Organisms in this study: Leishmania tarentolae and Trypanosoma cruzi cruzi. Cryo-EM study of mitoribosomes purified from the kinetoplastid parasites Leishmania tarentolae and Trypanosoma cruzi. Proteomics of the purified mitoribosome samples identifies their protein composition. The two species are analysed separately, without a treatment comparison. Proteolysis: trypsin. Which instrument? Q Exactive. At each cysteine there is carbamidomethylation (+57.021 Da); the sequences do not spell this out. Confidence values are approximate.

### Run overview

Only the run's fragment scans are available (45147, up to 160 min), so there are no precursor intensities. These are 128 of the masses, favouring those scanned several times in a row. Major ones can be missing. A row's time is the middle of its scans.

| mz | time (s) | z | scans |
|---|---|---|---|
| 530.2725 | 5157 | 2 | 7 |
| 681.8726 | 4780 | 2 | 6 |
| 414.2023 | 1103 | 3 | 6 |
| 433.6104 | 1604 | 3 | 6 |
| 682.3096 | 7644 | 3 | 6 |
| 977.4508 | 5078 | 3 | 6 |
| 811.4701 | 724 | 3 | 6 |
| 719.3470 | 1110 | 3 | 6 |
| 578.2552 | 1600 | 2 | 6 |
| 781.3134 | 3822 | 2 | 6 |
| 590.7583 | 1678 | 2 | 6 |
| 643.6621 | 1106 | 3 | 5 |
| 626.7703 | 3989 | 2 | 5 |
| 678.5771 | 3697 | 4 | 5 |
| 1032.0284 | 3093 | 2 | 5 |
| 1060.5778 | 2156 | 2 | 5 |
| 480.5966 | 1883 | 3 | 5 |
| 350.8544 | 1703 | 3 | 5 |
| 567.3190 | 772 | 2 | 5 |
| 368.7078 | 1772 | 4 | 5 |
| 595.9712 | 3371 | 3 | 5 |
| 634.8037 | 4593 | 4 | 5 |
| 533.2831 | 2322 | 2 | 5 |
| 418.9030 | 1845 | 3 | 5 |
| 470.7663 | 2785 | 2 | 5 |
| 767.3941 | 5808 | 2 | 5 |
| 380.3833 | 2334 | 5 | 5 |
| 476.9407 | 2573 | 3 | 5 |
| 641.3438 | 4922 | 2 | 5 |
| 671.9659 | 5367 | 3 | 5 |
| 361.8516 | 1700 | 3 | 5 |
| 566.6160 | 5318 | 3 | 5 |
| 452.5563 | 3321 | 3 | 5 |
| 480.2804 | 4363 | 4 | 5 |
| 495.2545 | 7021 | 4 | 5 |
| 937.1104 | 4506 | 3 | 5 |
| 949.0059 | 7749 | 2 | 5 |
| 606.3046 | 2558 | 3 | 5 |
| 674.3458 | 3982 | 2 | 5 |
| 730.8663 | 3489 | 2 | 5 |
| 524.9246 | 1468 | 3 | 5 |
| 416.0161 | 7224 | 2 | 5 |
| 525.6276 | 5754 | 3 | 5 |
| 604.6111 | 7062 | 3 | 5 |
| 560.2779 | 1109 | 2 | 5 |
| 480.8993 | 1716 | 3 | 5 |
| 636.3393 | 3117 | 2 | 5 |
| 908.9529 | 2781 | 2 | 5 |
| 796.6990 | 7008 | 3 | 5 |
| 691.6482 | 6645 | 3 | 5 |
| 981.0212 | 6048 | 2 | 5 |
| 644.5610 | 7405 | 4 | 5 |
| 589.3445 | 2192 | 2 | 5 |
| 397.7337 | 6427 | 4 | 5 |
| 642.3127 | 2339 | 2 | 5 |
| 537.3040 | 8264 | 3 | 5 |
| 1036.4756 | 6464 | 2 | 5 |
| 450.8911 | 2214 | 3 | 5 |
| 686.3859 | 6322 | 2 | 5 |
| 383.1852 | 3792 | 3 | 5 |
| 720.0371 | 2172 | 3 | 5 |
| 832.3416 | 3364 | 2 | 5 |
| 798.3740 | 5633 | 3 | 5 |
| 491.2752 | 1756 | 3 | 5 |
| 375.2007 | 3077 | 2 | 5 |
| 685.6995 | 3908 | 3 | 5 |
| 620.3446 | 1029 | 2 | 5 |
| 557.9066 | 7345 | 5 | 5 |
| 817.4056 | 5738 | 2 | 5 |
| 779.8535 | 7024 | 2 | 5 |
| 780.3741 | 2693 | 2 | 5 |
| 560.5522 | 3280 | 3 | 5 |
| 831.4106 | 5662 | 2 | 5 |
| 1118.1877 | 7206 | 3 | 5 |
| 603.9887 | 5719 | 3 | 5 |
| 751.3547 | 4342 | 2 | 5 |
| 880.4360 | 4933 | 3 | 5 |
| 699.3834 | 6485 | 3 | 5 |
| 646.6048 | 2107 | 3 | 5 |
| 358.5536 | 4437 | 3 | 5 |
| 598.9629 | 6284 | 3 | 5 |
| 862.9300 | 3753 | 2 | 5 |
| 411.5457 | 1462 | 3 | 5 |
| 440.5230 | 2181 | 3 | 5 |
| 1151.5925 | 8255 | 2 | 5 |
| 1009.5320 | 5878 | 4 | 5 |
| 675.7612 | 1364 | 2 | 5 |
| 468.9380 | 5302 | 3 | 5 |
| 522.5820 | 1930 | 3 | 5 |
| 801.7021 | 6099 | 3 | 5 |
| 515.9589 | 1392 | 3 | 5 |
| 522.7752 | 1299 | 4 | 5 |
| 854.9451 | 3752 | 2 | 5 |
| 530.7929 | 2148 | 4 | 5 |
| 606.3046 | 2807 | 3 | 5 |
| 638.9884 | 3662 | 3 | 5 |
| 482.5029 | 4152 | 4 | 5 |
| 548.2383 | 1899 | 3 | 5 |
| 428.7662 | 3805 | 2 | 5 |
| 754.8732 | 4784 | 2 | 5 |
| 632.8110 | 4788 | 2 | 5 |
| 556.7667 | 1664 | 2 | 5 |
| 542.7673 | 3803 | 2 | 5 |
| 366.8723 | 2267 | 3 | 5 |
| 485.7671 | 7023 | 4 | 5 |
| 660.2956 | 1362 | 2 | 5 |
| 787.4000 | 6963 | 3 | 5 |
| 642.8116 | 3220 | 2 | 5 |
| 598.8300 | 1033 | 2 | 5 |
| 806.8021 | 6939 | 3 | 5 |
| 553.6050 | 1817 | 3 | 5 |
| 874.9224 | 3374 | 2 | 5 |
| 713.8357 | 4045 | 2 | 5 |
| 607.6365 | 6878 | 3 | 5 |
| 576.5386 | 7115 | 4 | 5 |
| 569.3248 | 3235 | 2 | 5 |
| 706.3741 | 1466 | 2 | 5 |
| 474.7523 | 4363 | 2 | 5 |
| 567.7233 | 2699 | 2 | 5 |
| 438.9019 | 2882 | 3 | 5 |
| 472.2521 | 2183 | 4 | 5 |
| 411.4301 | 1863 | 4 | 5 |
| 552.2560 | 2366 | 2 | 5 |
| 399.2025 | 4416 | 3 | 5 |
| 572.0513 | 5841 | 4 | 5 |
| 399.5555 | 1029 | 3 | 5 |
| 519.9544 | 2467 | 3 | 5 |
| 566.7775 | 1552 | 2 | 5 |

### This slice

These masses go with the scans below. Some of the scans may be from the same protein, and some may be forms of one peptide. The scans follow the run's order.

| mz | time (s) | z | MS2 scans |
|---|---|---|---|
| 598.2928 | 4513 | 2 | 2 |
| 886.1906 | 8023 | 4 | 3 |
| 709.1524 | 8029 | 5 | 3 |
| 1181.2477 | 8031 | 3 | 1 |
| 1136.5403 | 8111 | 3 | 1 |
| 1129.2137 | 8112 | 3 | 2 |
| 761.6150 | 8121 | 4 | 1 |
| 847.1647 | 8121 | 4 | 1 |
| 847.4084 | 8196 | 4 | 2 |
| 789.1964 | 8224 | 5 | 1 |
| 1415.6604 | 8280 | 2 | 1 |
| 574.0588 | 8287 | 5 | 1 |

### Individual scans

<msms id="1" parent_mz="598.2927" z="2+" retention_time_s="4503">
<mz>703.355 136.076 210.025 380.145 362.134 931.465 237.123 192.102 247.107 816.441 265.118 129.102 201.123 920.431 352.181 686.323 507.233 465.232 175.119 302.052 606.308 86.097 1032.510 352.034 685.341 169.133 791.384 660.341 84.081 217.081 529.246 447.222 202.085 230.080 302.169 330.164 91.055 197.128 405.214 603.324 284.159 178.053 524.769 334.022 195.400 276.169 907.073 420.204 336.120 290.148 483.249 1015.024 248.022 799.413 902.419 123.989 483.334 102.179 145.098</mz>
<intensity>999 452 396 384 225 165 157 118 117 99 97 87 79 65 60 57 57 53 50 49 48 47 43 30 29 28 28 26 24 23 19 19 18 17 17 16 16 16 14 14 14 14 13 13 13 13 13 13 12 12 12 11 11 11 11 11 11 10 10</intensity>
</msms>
Possible identities:
* YTDIPVSNMR (almost certain)
From: dihydrolipoyllysine-residue acetyltransferase (ECC02_005820, A0A7J6Y4U5, Trypanosoma cruzi)
Annotated peaks: 86.097 [imm L/I] | 136.076 [imm Y] | 169.133 [internal PV-CO] | 175.119 [y1] | 197.128 [internal PV] | 217.081 [internal TD] | 237.123 [a2] | 247.107 [b2-H2O] | 265.118 [b2] | 284.159 [internal PVS] | 330.164 [internal TDI] | 352.181 [y6++] | 362.134 [b3-H2O] | 380.145 [b3] | 420.204 [y3] | 507.233 [y4] | 529.246 [internal PVSNM] | 606.308 [y5] | 685.341 [y6-H2O] | 686.323 [y6-NH3] | 703.355 [y6] | 799.413 [y7-NH3] | 816.441 [y7] | 931.465 [y8] | 1032.510 [y9]

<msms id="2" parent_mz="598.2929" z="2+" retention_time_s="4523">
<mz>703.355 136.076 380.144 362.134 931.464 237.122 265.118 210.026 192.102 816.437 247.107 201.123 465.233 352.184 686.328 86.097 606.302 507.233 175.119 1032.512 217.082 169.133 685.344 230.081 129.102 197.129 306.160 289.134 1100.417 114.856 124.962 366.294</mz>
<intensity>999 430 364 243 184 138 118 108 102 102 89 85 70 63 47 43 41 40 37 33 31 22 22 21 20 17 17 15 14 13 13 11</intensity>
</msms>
The same precursor as scan 1 and at about the same time. The peaks in common include scan 1's y1, y4, y5, y6, y6++, y7, y8 and y9.
Possible identities:
* YTDIPVSNMR (almost certain)
From: dihydrolipoyllysine-residue acetyltransferase (ECC02_005820, A0A7J6Y4U5, Trypanosoma cruzi)
Annotated peaks: 86.097 [imm L/I] | 136.076 [imm Y] | 169.133 [internal PV-CO] | 175.119 [y1] | 197.129 [internal PV] | 217.082 [internal TD] | 237.122 [a2] | 247.107 [b2-H2O] | 265.118 [b2] | 289.134 [y2-NH3] | 306.160 [y2] | 352.184 [y6++] | 362.134 [b3-H2O] | 380.144 [b3] | 507.233 [y4] | 606.302 [y5] | 685.344 [y6-H2O] | 686.328 [y6-NH3] | 703.355 [y6] | 816.437 [y7] | 931.464 [y8] | 1032.512 [y9]

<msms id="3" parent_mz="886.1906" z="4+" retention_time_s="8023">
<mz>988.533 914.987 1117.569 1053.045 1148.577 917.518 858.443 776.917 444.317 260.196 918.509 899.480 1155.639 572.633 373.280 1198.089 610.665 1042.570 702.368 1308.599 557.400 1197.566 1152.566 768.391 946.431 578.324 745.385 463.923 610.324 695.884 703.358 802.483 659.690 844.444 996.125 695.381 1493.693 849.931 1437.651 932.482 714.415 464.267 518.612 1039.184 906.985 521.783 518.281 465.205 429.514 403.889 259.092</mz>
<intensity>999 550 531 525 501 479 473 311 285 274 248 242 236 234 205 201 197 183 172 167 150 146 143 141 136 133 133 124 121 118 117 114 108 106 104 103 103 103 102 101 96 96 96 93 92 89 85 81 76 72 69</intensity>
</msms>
Possible identities:
* RLTQSKNVDIPHYYLFEECCADNMLALIK (almost certain)
From: dihydrolipoyllysine-residue acetyltransferase (ECC02_005820, A0A7J6Y4U5, Trypanosoma cruzi)
Annotated peaks: 259.092 [internal EE] | 260.196 [y2] | 373.280 [y3] | 444.317 [y4] | 463.923 [b12+++] | 464.267 [b8++] | 518.281 [b13+++] | 518.612 [b13+++ isotope] | 521.783 [b9++] | 557.400 [y5] | 572.633 [b14+++] | 578.324 [b10++] | 610.324 [b15+++] | 695.381 [b12++] | 695.884 [b12++ isotope] | 702.368 [b17+++] | 714.415 [b6] | 745.385 [b18+++] | 768.391 [b13-NH3++] | 776.917 [b13++] | 802.483 [y7] | 849.931 [b14-NH3++] | 858.443 [b14++] | 914.987 [b15++] | 917.518 [y8] | 988.533 [y9] | 1042.570 [b9] | 1053.045 [b17++] | 1117.569 [b18++] | 1148.577 [y10] | 1155.639 [b10] | 1197.566 [b19++] | 1308.599 [y11] | 1437.651 [y12]

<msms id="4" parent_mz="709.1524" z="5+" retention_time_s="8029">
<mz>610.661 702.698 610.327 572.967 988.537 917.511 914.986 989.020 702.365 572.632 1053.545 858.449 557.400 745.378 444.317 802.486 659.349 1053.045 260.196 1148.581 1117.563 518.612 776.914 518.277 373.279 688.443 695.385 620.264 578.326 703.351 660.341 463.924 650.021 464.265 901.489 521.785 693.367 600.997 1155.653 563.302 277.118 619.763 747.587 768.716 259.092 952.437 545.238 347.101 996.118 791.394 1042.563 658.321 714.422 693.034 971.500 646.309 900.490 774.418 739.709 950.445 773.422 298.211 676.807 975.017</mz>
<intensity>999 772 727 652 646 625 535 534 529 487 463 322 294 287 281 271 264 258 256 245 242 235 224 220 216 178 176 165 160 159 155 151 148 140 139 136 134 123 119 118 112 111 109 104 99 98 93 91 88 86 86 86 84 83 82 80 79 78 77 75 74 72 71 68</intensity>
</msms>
Same neutral mass as scan 3, in a different charge state and at about the same time. Recurring here: scan 3's y2, y3, y4, y5, y7, y8, y9 and y10.
Possible identities:
* RLTQSKNVDIPHYYLFEECCADNMLALIK (almost certain)
From: dihydrolipoyllysine-residue acetyltransferase (ECC02_005820, A0A7J6Y4U5, Trypanosoma cruzi)
Annotated peaks: 259.092 [internal EE] | 260.196 [y2] | 277.118 [internal FE] | 298.211 [internal LAL] | 347.101 [internal CAD] | 373.279 [y3] | 444.317 [y4] | 463.924 [b12+++] | 518.277 [b13+++] | 518.612 [b13+++ isotope] | 521.785 [b9++] | 557.400 [y5] | 572.632 [b14+++] | 572.967 [b14+++ isotope] | 578.326 [b10++] | 610.327 [b15+++] | 610.661 [b15+++ isotope] | 659.349 [b16+++] | 688.443 [y6] | 695.385 [b12++] | 702.365 [b17+++] | 702.698 [b17+++ isotope] | 714.422 [b6] | 745.378 [b18+++] | 776.914 [b13++] | 802.486 [y7] | 858.449 [b14++] | 900.490 [y8-NH3] | 914.986 [b15++] | 917.511 [y8] | 988.537 [y9] | 1042.563 [b9] | 1053.045 [b17++] | 1053.545 [b17++ isotope] | 1117.563 [b18++] | 1148.581 [y10] | 1155.653 [b10]

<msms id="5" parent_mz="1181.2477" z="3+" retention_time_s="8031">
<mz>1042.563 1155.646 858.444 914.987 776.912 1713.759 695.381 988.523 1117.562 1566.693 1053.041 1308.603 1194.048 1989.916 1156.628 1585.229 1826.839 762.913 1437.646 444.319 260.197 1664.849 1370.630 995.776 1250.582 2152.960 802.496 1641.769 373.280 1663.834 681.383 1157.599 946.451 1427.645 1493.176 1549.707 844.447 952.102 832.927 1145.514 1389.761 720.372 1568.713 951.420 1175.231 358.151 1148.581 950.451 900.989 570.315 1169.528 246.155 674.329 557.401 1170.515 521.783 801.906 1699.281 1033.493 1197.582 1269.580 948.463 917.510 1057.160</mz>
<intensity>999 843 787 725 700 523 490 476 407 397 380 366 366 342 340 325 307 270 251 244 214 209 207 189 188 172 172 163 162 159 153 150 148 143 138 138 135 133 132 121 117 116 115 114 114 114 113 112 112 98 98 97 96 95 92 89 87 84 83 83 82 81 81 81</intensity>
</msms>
Same neutral mass as scan 4, in a different charge state and at about the same time. Recurring here: that scan's b17++, b18++, y2, y3, y4, y5, y8 and y10.
Possible identities:
* RLTQSKNVDIPHYYLFEECCADNMLALIK (almost certain)
From: dihydrolipoyllysine-residue acetyltransferase (ECC02_005820, A0A7J6Y4U5, Trypanosoma cruzi)
Annotated peaks: 260.197 [y2] | 373.280 [y3] | 444.319 [y4] | 521.783 [b9++] | 557.401 [y5] | 674.329 [internal PHYYL] | 695.381 [b12++] | 776.912 [b13++] | 858.444 [b14++] | 914.987 [b15++] | 917.510 [y8] | 988.523 [b16++] | 1042.563 [b9] | 1053.041 [b17++] | 1117.562 [b18++] | 1145.514 [y18++] | 1148.581 [y10] | 1155.646 [b10] | 1175.231 [precursor-H2O+++] | 1194.048 [y19++] | 1197.582 [b19++] | 1250.582 [y20++] | 1308.603 [y11] | 1370.630 [b22++] | 1389.761 [b12] | 1427.645 [b23++] | 1437.646 [y12] | 1493.176 [b24++] | 1549.707 [b25++] | 1566.693 [y13] | 1585.229 [b26++] | 1641.769 [b27++] | 1713.759 [y14] | 1826.839 [y15] | 1989.916 [y16] | 2152.960 [y17]

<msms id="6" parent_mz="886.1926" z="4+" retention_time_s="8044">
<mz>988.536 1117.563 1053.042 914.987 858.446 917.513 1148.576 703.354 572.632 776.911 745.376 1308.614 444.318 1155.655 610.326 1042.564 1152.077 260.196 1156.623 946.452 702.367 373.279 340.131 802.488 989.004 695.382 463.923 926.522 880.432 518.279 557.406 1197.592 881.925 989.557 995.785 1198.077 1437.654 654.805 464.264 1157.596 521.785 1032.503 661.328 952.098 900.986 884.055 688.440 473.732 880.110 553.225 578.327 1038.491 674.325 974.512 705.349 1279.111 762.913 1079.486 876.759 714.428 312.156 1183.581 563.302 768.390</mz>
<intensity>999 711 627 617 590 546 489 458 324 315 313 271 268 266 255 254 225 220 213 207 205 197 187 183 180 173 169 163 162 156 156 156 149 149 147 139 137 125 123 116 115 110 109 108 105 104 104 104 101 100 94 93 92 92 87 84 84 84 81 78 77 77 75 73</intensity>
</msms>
The same precursor as scan 3 and at about the same time. Shared peaks include that scan's y4, y5, y7, y8, y9, y10, y11 and y12.
Possible identities:
* RLTQSKNVDIPHYYLFEECCADNMLALIK (highly likely)
From: dihydrolipoyllysine-residue acetyltransferase (ECC02_005820, A0A7J6Y4U5, Trypanosoma cruzi)
Annotated peaks: 260.196 [y2] | 373.279 [y3] | 444.318 [y4] | 463.923 [b12+++] | 464.264 [b8++] | 518.279 [b13+++] | 521.785 [b9++] | 557.406 [y5] | 572.632 [b14+++] | 578.327 [b10++] | 610.326 [b15+++] | 654.805 [y11++] | 674.325 [internal PHYYL] | 688.440 [y6] | 695.382 [b12++] | 702.367 [b17+++] | 714.428 [b6] | 745.376 [b18+++] | 768.390 [b13-NH3++] | 776.911 [b13++] | 802.488 [y7] | 858.446 [b14++] | 881.925 [precursor-NH3++++] | 914.987 [b15++] | 917.513 [y8] | 952.098 [b23+++] | 988.536 [y9] | 995.785 [b24+++] | 1042.564 [b9] | 1053.042 [b17++] | 1117.563 [b18++] | 1148.576 [y10] | 1155.655 [b10] | 1197.592 [b19++] | 1308.614 [y11] | 1437.654 [y12]

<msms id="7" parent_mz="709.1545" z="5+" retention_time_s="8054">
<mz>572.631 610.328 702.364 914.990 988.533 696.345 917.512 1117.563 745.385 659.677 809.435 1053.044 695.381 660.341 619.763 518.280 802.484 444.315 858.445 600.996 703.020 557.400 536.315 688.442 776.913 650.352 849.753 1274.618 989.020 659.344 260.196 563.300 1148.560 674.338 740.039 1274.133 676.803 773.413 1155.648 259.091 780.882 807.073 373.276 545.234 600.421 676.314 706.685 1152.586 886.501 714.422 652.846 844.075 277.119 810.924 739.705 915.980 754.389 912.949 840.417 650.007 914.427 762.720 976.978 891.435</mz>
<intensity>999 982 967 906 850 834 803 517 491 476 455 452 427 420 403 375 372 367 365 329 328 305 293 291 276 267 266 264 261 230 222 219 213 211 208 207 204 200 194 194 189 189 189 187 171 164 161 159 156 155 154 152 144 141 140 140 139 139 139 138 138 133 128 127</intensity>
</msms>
Same neutral mass as scan 3, in a different charge state. Recurring here: that scan's b18+++, y2, y3, y4, y5, y7, y8 and y9.
Possible identities:
* RLTQSKNVDIPHYYLFEECCADNMLALIK (almost certain)
From: dihydrolipoyllysine-residue acetyltransferase (ECC02_005820, A0A7J6Y4U5, Trypanosoma cruzi)
Annotated peaks: 259.091 [internal EE] | 260.196 [y2] | 277.119 [internal FE] | 373.276 [y3] | 444.315 [y4] | 518.280 [b13+++] | 557.400 [y5] | 572.631 [b14+++] | 610.328 [b15+++] | 659.344 [b16+++] | 659.677 [b16+++ isotope] | 688.442 [y6] | 695.381 [b12++] | 702.364 [b17+++] | 714.422 [b6] | 745.385 [b18+++] | 776.913 [b13++] | 802.484 [y7] | 858.445 [b14++] | 914.990 [b15++] | 917.512 [y8] | 988.533 [y9] | 1053.044 [b17++] | 1117.563 [b18++] | 1155.648 [b10]

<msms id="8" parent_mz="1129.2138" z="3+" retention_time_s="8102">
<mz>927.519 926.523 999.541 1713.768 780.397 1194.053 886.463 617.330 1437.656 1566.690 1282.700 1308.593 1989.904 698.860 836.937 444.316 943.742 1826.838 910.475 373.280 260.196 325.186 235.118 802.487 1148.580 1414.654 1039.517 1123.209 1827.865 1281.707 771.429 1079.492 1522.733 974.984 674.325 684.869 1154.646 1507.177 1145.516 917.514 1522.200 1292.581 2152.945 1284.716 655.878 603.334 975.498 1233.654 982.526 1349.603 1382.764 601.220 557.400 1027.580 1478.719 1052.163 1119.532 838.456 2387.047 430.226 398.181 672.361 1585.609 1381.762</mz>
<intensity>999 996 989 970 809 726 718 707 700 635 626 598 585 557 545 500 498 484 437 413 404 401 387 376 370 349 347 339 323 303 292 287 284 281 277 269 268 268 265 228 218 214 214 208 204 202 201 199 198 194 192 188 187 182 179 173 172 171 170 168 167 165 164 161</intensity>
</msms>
Compared with scan 5, this peptide measures about 156.10 Da lighter. Recurring here: scan 5's y12, y13, y14, y15, y16, y17, y18++ and y19++. Shifted by that mass, divided by the ion's charge: scan 5's b9 to 886.463 (b8 here), b10 to 999.541 (b9 here), b12 to 1233.654 (b11 here), b12++ to 617.330 (b11++ here), b13++ to 698.860 (b12++ here).
Possible identities:
* LTQSKNVDIPHYYLFEECCADNMLALIK (almost certain)
From: dihydrolipoyllysine-residue acetyltransferase (ECC02_005820, A0A7J6Y4U5, Trypanosoma cruzi)
Annotated peaks: 235.118 [internal PH] | 260.196 [y2] | 325.186 [b3-H2O] | 373.280 [y3] | 398.181 [internal PHY] | 430.226 [b4] | 444.316 [y4] | 557.400 [y5] | 617.330 [b11++] | 672.361 [b6] | 674.325 [internal PHYYL] | 698.860 [b12++] | 771.429 [b7] | 780.397 [b13++] | 802.487 [y7] | 836.937 [b14++] | 886.463 [b8] | 910.475 [b15++] | 917.514 [y8] | 974.984 [b16++] | 982.526 [b9-NH3] | 999.541 [b9] | 1039.517 [b17++] | 1119.532 [b18++] | 1123.209 [precursor-H2O+++] | 1145.516 [y18++] | 1148.580 [y10] | 1194.053 [y19++] | 1233.654 [b11] | 1292.581 [b21++] | 1308.593 [y11] | 1349.603 [b22++] | 1414.654 [y23++] | 1437.656 [y12] | 1478.719 [y24++] | 1507.177 [b25++] | 1522.200 [y25++] | 1566.690 [y13] | 1713.768 [y14] | 1826.838 [y15] | 1989.904 [y16] | 2152.945 [y17] | 2387.047 [y19]

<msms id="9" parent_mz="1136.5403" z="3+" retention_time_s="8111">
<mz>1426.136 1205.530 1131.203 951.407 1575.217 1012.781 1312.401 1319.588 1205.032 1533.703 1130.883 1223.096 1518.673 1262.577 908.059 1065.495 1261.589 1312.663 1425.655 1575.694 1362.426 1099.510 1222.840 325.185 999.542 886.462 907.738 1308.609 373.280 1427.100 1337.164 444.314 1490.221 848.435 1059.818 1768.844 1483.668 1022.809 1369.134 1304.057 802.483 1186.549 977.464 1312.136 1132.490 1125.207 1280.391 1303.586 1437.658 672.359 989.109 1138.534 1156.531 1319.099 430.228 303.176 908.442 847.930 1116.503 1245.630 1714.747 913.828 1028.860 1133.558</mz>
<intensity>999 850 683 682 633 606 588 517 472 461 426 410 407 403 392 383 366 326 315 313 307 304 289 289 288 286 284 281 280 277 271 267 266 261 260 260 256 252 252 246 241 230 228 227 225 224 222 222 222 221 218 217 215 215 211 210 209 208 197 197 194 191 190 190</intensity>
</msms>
Possible identities:
* LTQSKNVDIPHYYLFEECCADNMLALIK and a sodium ion in place of a proton (+21.982 Da), position not fixed by the fragments (about even)
From: dihydrolipoyllysine-residue acetyltransferase (ECC02_005820, A0A7J6Y4U5, Trypanosoma cruzi), if the peptide is right
Annotated peaks: 325.185 [b3-H2O] | 373.280 [y3] | 430.228 [b4] | 444.314 [y4] | 672.359 [b6] | 802.483 [y7] | 886.462 [b8] | 977.464 [b16-NH3++] | 999.542 [b9] | 1130.883 [precursor-NH3+++] | 1156.531 [y18++] | 1205.032 [y19++] | 1205.530 [y19++ isotope] | 1261.589 [y20++] | 1303.586 [b21++] | 1308.609 [y11] | 1319.099 [y21++] | 1425.655 [y23++] | 1426.136 [b23++] | 1437.658 [y12]

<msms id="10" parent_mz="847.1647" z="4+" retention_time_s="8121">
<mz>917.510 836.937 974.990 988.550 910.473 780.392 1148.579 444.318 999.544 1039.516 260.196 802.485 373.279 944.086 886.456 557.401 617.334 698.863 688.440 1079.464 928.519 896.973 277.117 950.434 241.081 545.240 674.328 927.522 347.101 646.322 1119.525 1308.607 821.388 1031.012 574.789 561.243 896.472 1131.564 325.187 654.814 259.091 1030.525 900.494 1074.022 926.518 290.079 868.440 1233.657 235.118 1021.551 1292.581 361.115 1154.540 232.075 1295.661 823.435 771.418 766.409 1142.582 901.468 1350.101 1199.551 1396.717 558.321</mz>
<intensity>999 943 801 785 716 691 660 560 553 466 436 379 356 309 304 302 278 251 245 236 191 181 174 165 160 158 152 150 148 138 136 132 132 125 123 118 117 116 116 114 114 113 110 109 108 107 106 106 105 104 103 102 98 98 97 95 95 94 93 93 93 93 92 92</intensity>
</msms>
Same neutral mass as scan 8, at another charge and at about the same time. The peaks in common include that scan's y2, y3, y4, y5, y7, y8, y10 and y11.
Possible identities:
* LTQSKNVDIPHYYLFEECCADNMLALIK (almost certain)
From: dihydrolipoyllysine-residue acetyltransferase (ECC02_005820, A0A7J6Y4U5, Trypanosoma cruzi)
Annotated peaks: 232.075 [internal CA] | 235.118 [internal PH] | 241.081 [internal EE-H2O] | 259.091 [internal EE] | 260.196 [y2] | 277.117 [internal FE] | 290.079 [internal EC] | 325.187 [b3-H2O] | 347.101 [internal CAD] | 361.115 [internal DNM] | 373.279 [y3] | 444.318 [y4] | 557.401 [y5] | 558.321 [b5] | 561.243 [internal PHYY] | 574.789 [y10++] | 617.334 [b11++] | 654.814 [y11++] | 674.328 [internal PHYYL] | 688.440 [y6] | 698.863 [b12++] | 780.392 [b13++] | 802.485 [y7] | 836.937 [b14++] | 868.440 [b8-H2O] | 886.456 [b8] | 900.494 [y8-NH3] | 901.468 [b15-H2O++] | 910.473 [b15++] | 917.510 [y8] | 974.990 [b16++] | 988.550 [y9] | 999.544 [b9] | 1031.012 [b17-NH3++] | 1039.516 [b17++] | 1119.525 [b18++] | 1131.564 [y10-NH3] | 1148.579 [y10] | 1199.551 [b19++] | 1233.657 [b11] | 1292.581 [b21++] | 1308.607 [y11] | 1396.717 [b12]

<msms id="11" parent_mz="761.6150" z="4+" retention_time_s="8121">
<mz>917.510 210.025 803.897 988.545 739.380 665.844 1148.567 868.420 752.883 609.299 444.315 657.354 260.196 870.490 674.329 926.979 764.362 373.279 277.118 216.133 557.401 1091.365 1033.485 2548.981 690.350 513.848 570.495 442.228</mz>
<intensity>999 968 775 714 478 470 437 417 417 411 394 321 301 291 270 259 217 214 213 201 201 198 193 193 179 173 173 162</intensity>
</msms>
Compared with scan 8, the neutral mass is about 342.19 Da lighter. Shared peaks include that scan's y2, y3, y4, y5, y8 and y10. Moved by the same mass, divided by the ion's charge: scan 8's b9 to 657.354 (b6 here), b13++ to 609.299 (b10++ here), b14++ to 665.844 (b11++ here), b15++ to 739.380 (b12++ here), b16++ to 803.897 (b13++ here).
Possible identities:
* SKNVDIPHYYLFEECCADNMLALIK (almost certain)
From: dihydrolipoyllysine-residue acetyltransferase (ECC02_005820, A0A7J6Y4U5, Trypanosoma cruzi)
Annotated peaks: 216.133 [b2] | 260.196 [y2] | 277.118 [internal FE] | 373.279 [y3] | 442.228 [internal NVDI] | 444.315 [y4] | 557.401 [y5] | 609.299 [b10++] | 657.354 [b6] | 665.844 [b11++] | 674.329 [internal PHYYL] | 739.380 [b12++] | 803.897 [b13++] | 868.420 [b14++] | 917.510 [y8] | 988.545 [y9] | 1148.567 [y10]

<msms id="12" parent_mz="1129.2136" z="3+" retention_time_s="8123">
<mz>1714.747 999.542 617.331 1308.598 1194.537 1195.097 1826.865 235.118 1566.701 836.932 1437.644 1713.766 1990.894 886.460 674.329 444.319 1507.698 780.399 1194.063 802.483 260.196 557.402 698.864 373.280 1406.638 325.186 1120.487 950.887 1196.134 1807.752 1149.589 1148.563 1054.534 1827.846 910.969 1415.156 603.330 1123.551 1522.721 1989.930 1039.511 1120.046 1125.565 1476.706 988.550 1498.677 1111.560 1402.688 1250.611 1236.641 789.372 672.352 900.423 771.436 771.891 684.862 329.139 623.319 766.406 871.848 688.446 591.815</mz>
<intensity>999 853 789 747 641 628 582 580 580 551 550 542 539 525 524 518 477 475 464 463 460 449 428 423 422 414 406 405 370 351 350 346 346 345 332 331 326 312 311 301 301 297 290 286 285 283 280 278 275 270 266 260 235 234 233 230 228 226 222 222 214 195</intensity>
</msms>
Same precursor as scan 8 and at about the same time. Shared peaks include scan 8's y10, y11, y12, y13, y14, y15, y16 and y19++.
Possible identities:
* LTQSKNVDIPHYYLFEECCADNMLALIK (almost certain)
From: dihydrolipoyllysine-residue acetyltransferase (ECC02_005820, A0A7J6Y4U5, Trypanosoma cruzi)
Annotated peaks: 235.118 [internal PH] | 260.196 [y2] | 325.186 [b3-H2O] | 373.280 [y3] | 444.319 [y4] | 557.402 [y5] | 617.331 [b11++] | 674.329 [internal PHYYL] | 688.446 [y6] | 698.864 [b12++] | 771.436 [b7] | 771.891 [b13-NH3++] | 780.399 [b13++] | 802.483 [y7] | 836.932 [b14++] | 886.460 [b8] | 988.550 [y9] | 999.542 [b9] | 1039.511 [b17++] | 1123.551 [precursor-NH3+++] | 1148.563 [y10] | 1194.063 [y19++] | 1250.611 [y20++] | 1308.598 [y11] | 1437.644 [y12] | 1498.677 [b25-NH3++] | 1566.701 [y13] | 1713.766 [y14] | 1826.865 [y15] | 1989.930 [y16]

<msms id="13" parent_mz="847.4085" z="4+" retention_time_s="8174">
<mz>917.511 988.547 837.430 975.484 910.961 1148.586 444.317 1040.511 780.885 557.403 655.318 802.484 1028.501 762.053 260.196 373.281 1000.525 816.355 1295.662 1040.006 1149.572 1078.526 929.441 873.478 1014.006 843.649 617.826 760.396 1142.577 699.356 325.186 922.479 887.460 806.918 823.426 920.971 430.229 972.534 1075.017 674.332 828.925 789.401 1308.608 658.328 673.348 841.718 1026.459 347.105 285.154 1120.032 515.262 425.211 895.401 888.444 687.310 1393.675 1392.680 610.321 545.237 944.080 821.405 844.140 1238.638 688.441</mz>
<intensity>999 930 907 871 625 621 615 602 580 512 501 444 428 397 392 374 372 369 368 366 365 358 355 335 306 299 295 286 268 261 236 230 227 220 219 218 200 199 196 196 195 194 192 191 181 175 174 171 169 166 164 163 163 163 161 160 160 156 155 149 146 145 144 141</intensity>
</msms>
Compared with scan 10, the neutral mass is about 0.98 Da heavier. Shared peaks include scan 10's y4, y5, y6, y7, y8, y9, y10 and y11. Shifted by that mass, divided by the ion's charge: scan 10's b9 to 1000.525, b11++ to 617.826, b12++ to 699.356, b13++ to 780.885, b14++ to 837.430.
Possible identities:
* LTQSKN(+0.98)VDIPHYYLFEECCADNMLALIK (almost certain)
From: dihydrolipoyllysine-residue acetyltransferase (ECC02_005820, A0A7J6Y4U5, Trypanosoma cruzi)
Annotated peaks: 260.196 [y2] | 325.186 [b3-H2O] | 373.281 [y3] | 430.229 [b4] | 444.317 [y4] | 557.403 [y5] | 617.826 [b11++] | 673.348 [b6] | 674.332 [internal PHYYL] | 688.441 [y6] | 699.356 [b12++] | 780.885 [b13++] | 802.484 [y7] | 837.430 [b14++] | 910.961 [b15++] | 917.511 [y8] | 944.080 [b23+++] | 972.534 [a9] | 975.484 [b16++] | 988.547 [y9] | 1000.525 [b9] | 1040.006 [b17++] | 1040.511 [b17++ isotope] | 1148.586 [y10] | 1308.608 [y11]

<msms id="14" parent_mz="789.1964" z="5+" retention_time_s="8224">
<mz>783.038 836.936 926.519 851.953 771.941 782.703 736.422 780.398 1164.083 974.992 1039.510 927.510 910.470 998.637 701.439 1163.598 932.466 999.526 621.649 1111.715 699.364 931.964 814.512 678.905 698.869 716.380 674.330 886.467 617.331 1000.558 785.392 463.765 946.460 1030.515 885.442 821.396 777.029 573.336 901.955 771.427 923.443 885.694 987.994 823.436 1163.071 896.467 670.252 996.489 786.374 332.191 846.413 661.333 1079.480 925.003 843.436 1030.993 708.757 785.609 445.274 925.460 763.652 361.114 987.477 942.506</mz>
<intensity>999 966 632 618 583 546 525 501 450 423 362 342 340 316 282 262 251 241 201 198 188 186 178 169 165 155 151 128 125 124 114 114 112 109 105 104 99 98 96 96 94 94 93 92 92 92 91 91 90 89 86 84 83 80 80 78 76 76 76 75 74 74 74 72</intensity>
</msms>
Possible identities:
* LTQSKNVDIPHYYLFEECCADNMLALIKQLNAK via the M+2 peak (almost certain)
From: dihydrolipoyllysine-residue acetyltransferase (ECC02_005820, A0A7J6Y4U5, Trypanosoma cruzi)
Annotated peaks: 332.191 [y3] | 361.114 [internal DNM] | 445.274 [y4] | 573.336 [y5] | 617.331 [b11++] | 621.649 [y16+++] | 674.330 [internal PHYYL] | 678.905 [y12++] | 698.869 [b12++] | 699.364 [b12++ isotope] | 701.439 [y6] | 736.422 [y13++] | 771.427 [b7] | 771.941 [y14++] | 780.398 [b13++] | 785.392 [precursor-NH3^5] | 814.512 [y7] | 821.396 [internal PHYYLF] | 836.936 [b14++] | 843.436 [y15-NH3++] | 851.953 [y15++] | 886.467 [b8] | 901.955 [b15-NH3++] | 910.470 [b15++] | 923.443 [y16-NH3++] | 931.964 [y16++] | 932.466 [y16++ isotope] | 974.992 [b16++] | 987.477 [y17-H2O++] | 996.489 [y17++] | 998.637 [y9] | 1030.515 [b17-H2O++] | 1030.993 [b17-NH3++] | 1039.510 [b17++] | 1111.715 [y10]

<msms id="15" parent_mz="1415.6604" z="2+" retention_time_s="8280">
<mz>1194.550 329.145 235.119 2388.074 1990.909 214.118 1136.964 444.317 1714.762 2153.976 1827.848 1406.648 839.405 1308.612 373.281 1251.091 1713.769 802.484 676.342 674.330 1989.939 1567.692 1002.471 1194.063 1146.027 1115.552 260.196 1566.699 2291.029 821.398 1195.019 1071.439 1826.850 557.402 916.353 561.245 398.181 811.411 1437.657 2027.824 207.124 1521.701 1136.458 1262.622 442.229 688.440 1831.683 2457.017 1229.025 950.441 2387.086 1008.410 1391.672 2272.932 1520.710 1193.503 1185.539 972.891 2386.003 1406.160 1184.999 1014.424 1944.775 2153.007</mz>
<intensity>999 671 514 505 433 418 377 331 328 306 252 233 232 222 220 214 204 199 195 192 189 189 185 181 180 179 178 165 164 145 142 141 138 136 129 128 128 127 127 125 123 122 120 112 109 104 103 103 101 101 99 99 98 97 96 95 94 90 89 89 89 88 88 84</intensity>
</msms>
Possible identities:
* NVDIPHYYLFEECCADNMLALIK via the M+2 peak (more likely than not)
* NVDIPHYYLFEECCADN(+0.98)MLALIK via the M+1 peak (less likely)
A deamidated peptide is hard to tell from a heavier isotope of the unmodified one.
From: dihydrolipoyllysine-residue acetyltransferase (ECC02_005820, A0A7J6Y4U5, Trypanosoma cruzi)
Annotated peaks (top candidate): 207.124 [internal PH-CO] | 214.118 [b2] | 235.119 [internal PH] | 260.196 [y2] | 329.145 [b3] | 373.281 [y3] | 398.181 [internal PHY] | 442.229 [b4] | 444.317 [y4] | 557.402 [y5] | 561.245 [internal PHYY] | 674.330 [internal PHYYL] | 676.342 [b6] | 688.440 [y6] | 802.484 [y7] | 811.411 [a7] | 821.398 [b7-H2O] | 839.405 [b7] | 1002.471 [b8] | 1115.552 [b9] | 1136.458 [b18++] | 1136.964 [b18++ isotope] | 1185.539 [y19-NH3++] | 1262.622 [b10] | 1308.612 [y11] | 1391.672 [b11] | 1406.160 [precursor-NH3++] | 1437.657 [y12] | 1520.710 [b12] | 1521.701 [b12 isotope] | 1566.699 [y13] | 1567.692 [y13 isotope] | 1713.769 [y14] | 1714.762 [y14 isotope] | 1826.850 [y15] | 1827.848 [y15 isotope] | 2387.086 [y19] | 2388.074 [y19 isotope]

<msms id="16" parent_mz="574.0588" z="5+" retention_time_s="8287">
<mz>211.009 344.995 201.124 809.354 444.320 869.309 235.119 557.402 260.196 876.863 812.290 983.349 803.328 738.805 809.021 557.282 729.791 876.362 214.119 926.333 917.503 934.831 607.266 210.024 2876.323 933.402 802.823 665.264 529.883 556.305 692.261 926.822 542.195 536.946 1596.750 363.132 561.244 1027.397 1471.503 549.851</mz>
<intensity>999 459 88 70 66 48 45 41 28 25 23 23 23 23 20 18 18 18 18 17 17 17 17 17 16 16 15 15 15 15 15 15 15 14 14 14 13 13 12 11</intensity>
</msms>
Possible identities:
* NVDIPHYYLFEECCADNMLALIK and a potassium ion in place of a proton (+37.956 Da), position not fixed by the fragments (about even)
From: dihydrolipoyllysine-residue acetyltransferase (ECC02_005820, A0A7J6Y4U5, Trypanosoma cruzi), if the peptide is right
Annotated peaks: 214.119 [b2] | 260.196 [y2] | 444.320 [y4] | 557.402 [y5] | 802.823 [y13++] | 803.328 [y13++ isotope] | 809.021 [y19+++] | 876.362 [y14++] | 876.863 [y14++ isotope] | 917.503 [y8]

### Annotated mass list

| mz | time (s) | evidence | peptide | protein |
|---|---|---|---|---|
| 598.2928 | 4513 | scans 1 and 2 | YTDIPVSNMR | dihydrolipoyllysine-residue acetyltransferase (A0A7J6Y4U5) |
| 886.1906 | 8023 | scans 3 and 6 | RLTQSKNVDIPHYYLFEECCADNMLALIK | dihydrolipoyllysine-residue acetyltransferase (A0A7J6Y4U5) |
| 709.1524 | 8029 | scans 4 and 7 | RLTQSKNVDIPHYYLFEECCADNMLALIK | dihydrolipoyllysine-residue acetyltransferase (A0A7J6Y4U5) |
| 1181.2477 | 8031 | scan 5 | RLTQSKNVDIPHYYLFEECCADNMLALIK | dihydrolipoyllysine-residue acetyltransferase (A0A7J6Y4U5) |
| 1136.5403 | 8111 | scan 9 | LTQSKNVDIPHYYLFEECCADNMLALIK plus a sodium ion in place of a proton (+21.982 Da), site not determined (only a guess) | dihydrolipoyllysine-residue acetyltransferase (A0A7J6Y4U5), if the peptide is right |
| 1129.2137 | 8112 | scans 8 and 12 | LTQSKNVDIPHYYLFEECCADNMLALIK | dihydrolipoyllysine-residue acetyltransferase (A0A7J6Y4U5) |
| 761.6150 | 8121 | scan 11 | SKNVDIPHYYLFEECCADNMLALIK | dihydrolipoyllysine-residue acetyltransferase (A0A7J6Y4U5) |
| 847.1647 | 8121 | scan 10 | LTQSKNVDIPHYYLFEECCADNMLALIK | dihydrolipoyllysine-residue acetyltransferase (A0A7J6Y4U5) |
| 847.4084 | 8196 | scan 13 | LTQSKN(+0.98)VDIPHYYLFEECCADNMLALIK | dihydrolipoyllysine-residue acetyltransferase (A0A7J6Y4U5) |
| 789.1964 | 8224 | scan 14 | LTQSKNVDIPHYYLFEECCADNMLALIKQLNAK via the M+2 peak | dihydrolipoyllysine-residue acetyltransferase (A0A7J6Y4U5) |
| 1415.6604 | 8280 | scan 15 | NVDIPHYYLFEECCADNMLALIK via the M+2 peak (uncertain) | dihydrolipoyllysine-residue acetyltransferase (A0A7J6Y4U5) |
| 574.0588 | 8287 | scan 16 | NVDIPHYYLFEECCADNMLALIK and a potassium ion in place of a proton (+37.956 Da), position not fixed by the fragments (only a guess) | dihydrolipoyllysine-residue acetyltransferase (A0A7J6Y4U5), if the peptide is right |

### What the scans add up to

- Scans 1, 2, 3, 4, 5, 6, 7, 8, 10, 11, 12, 13, 14 and 15: 6 peptides of dihydrolipoyllysine-residue acetyltransferase (ECC02_005820, A0A7J6Y4U5, Trypanosoma cruzi). These scans cover residues 237-246 and 252-285 of its 471 residues. Scans 9 and 16 may belong here too.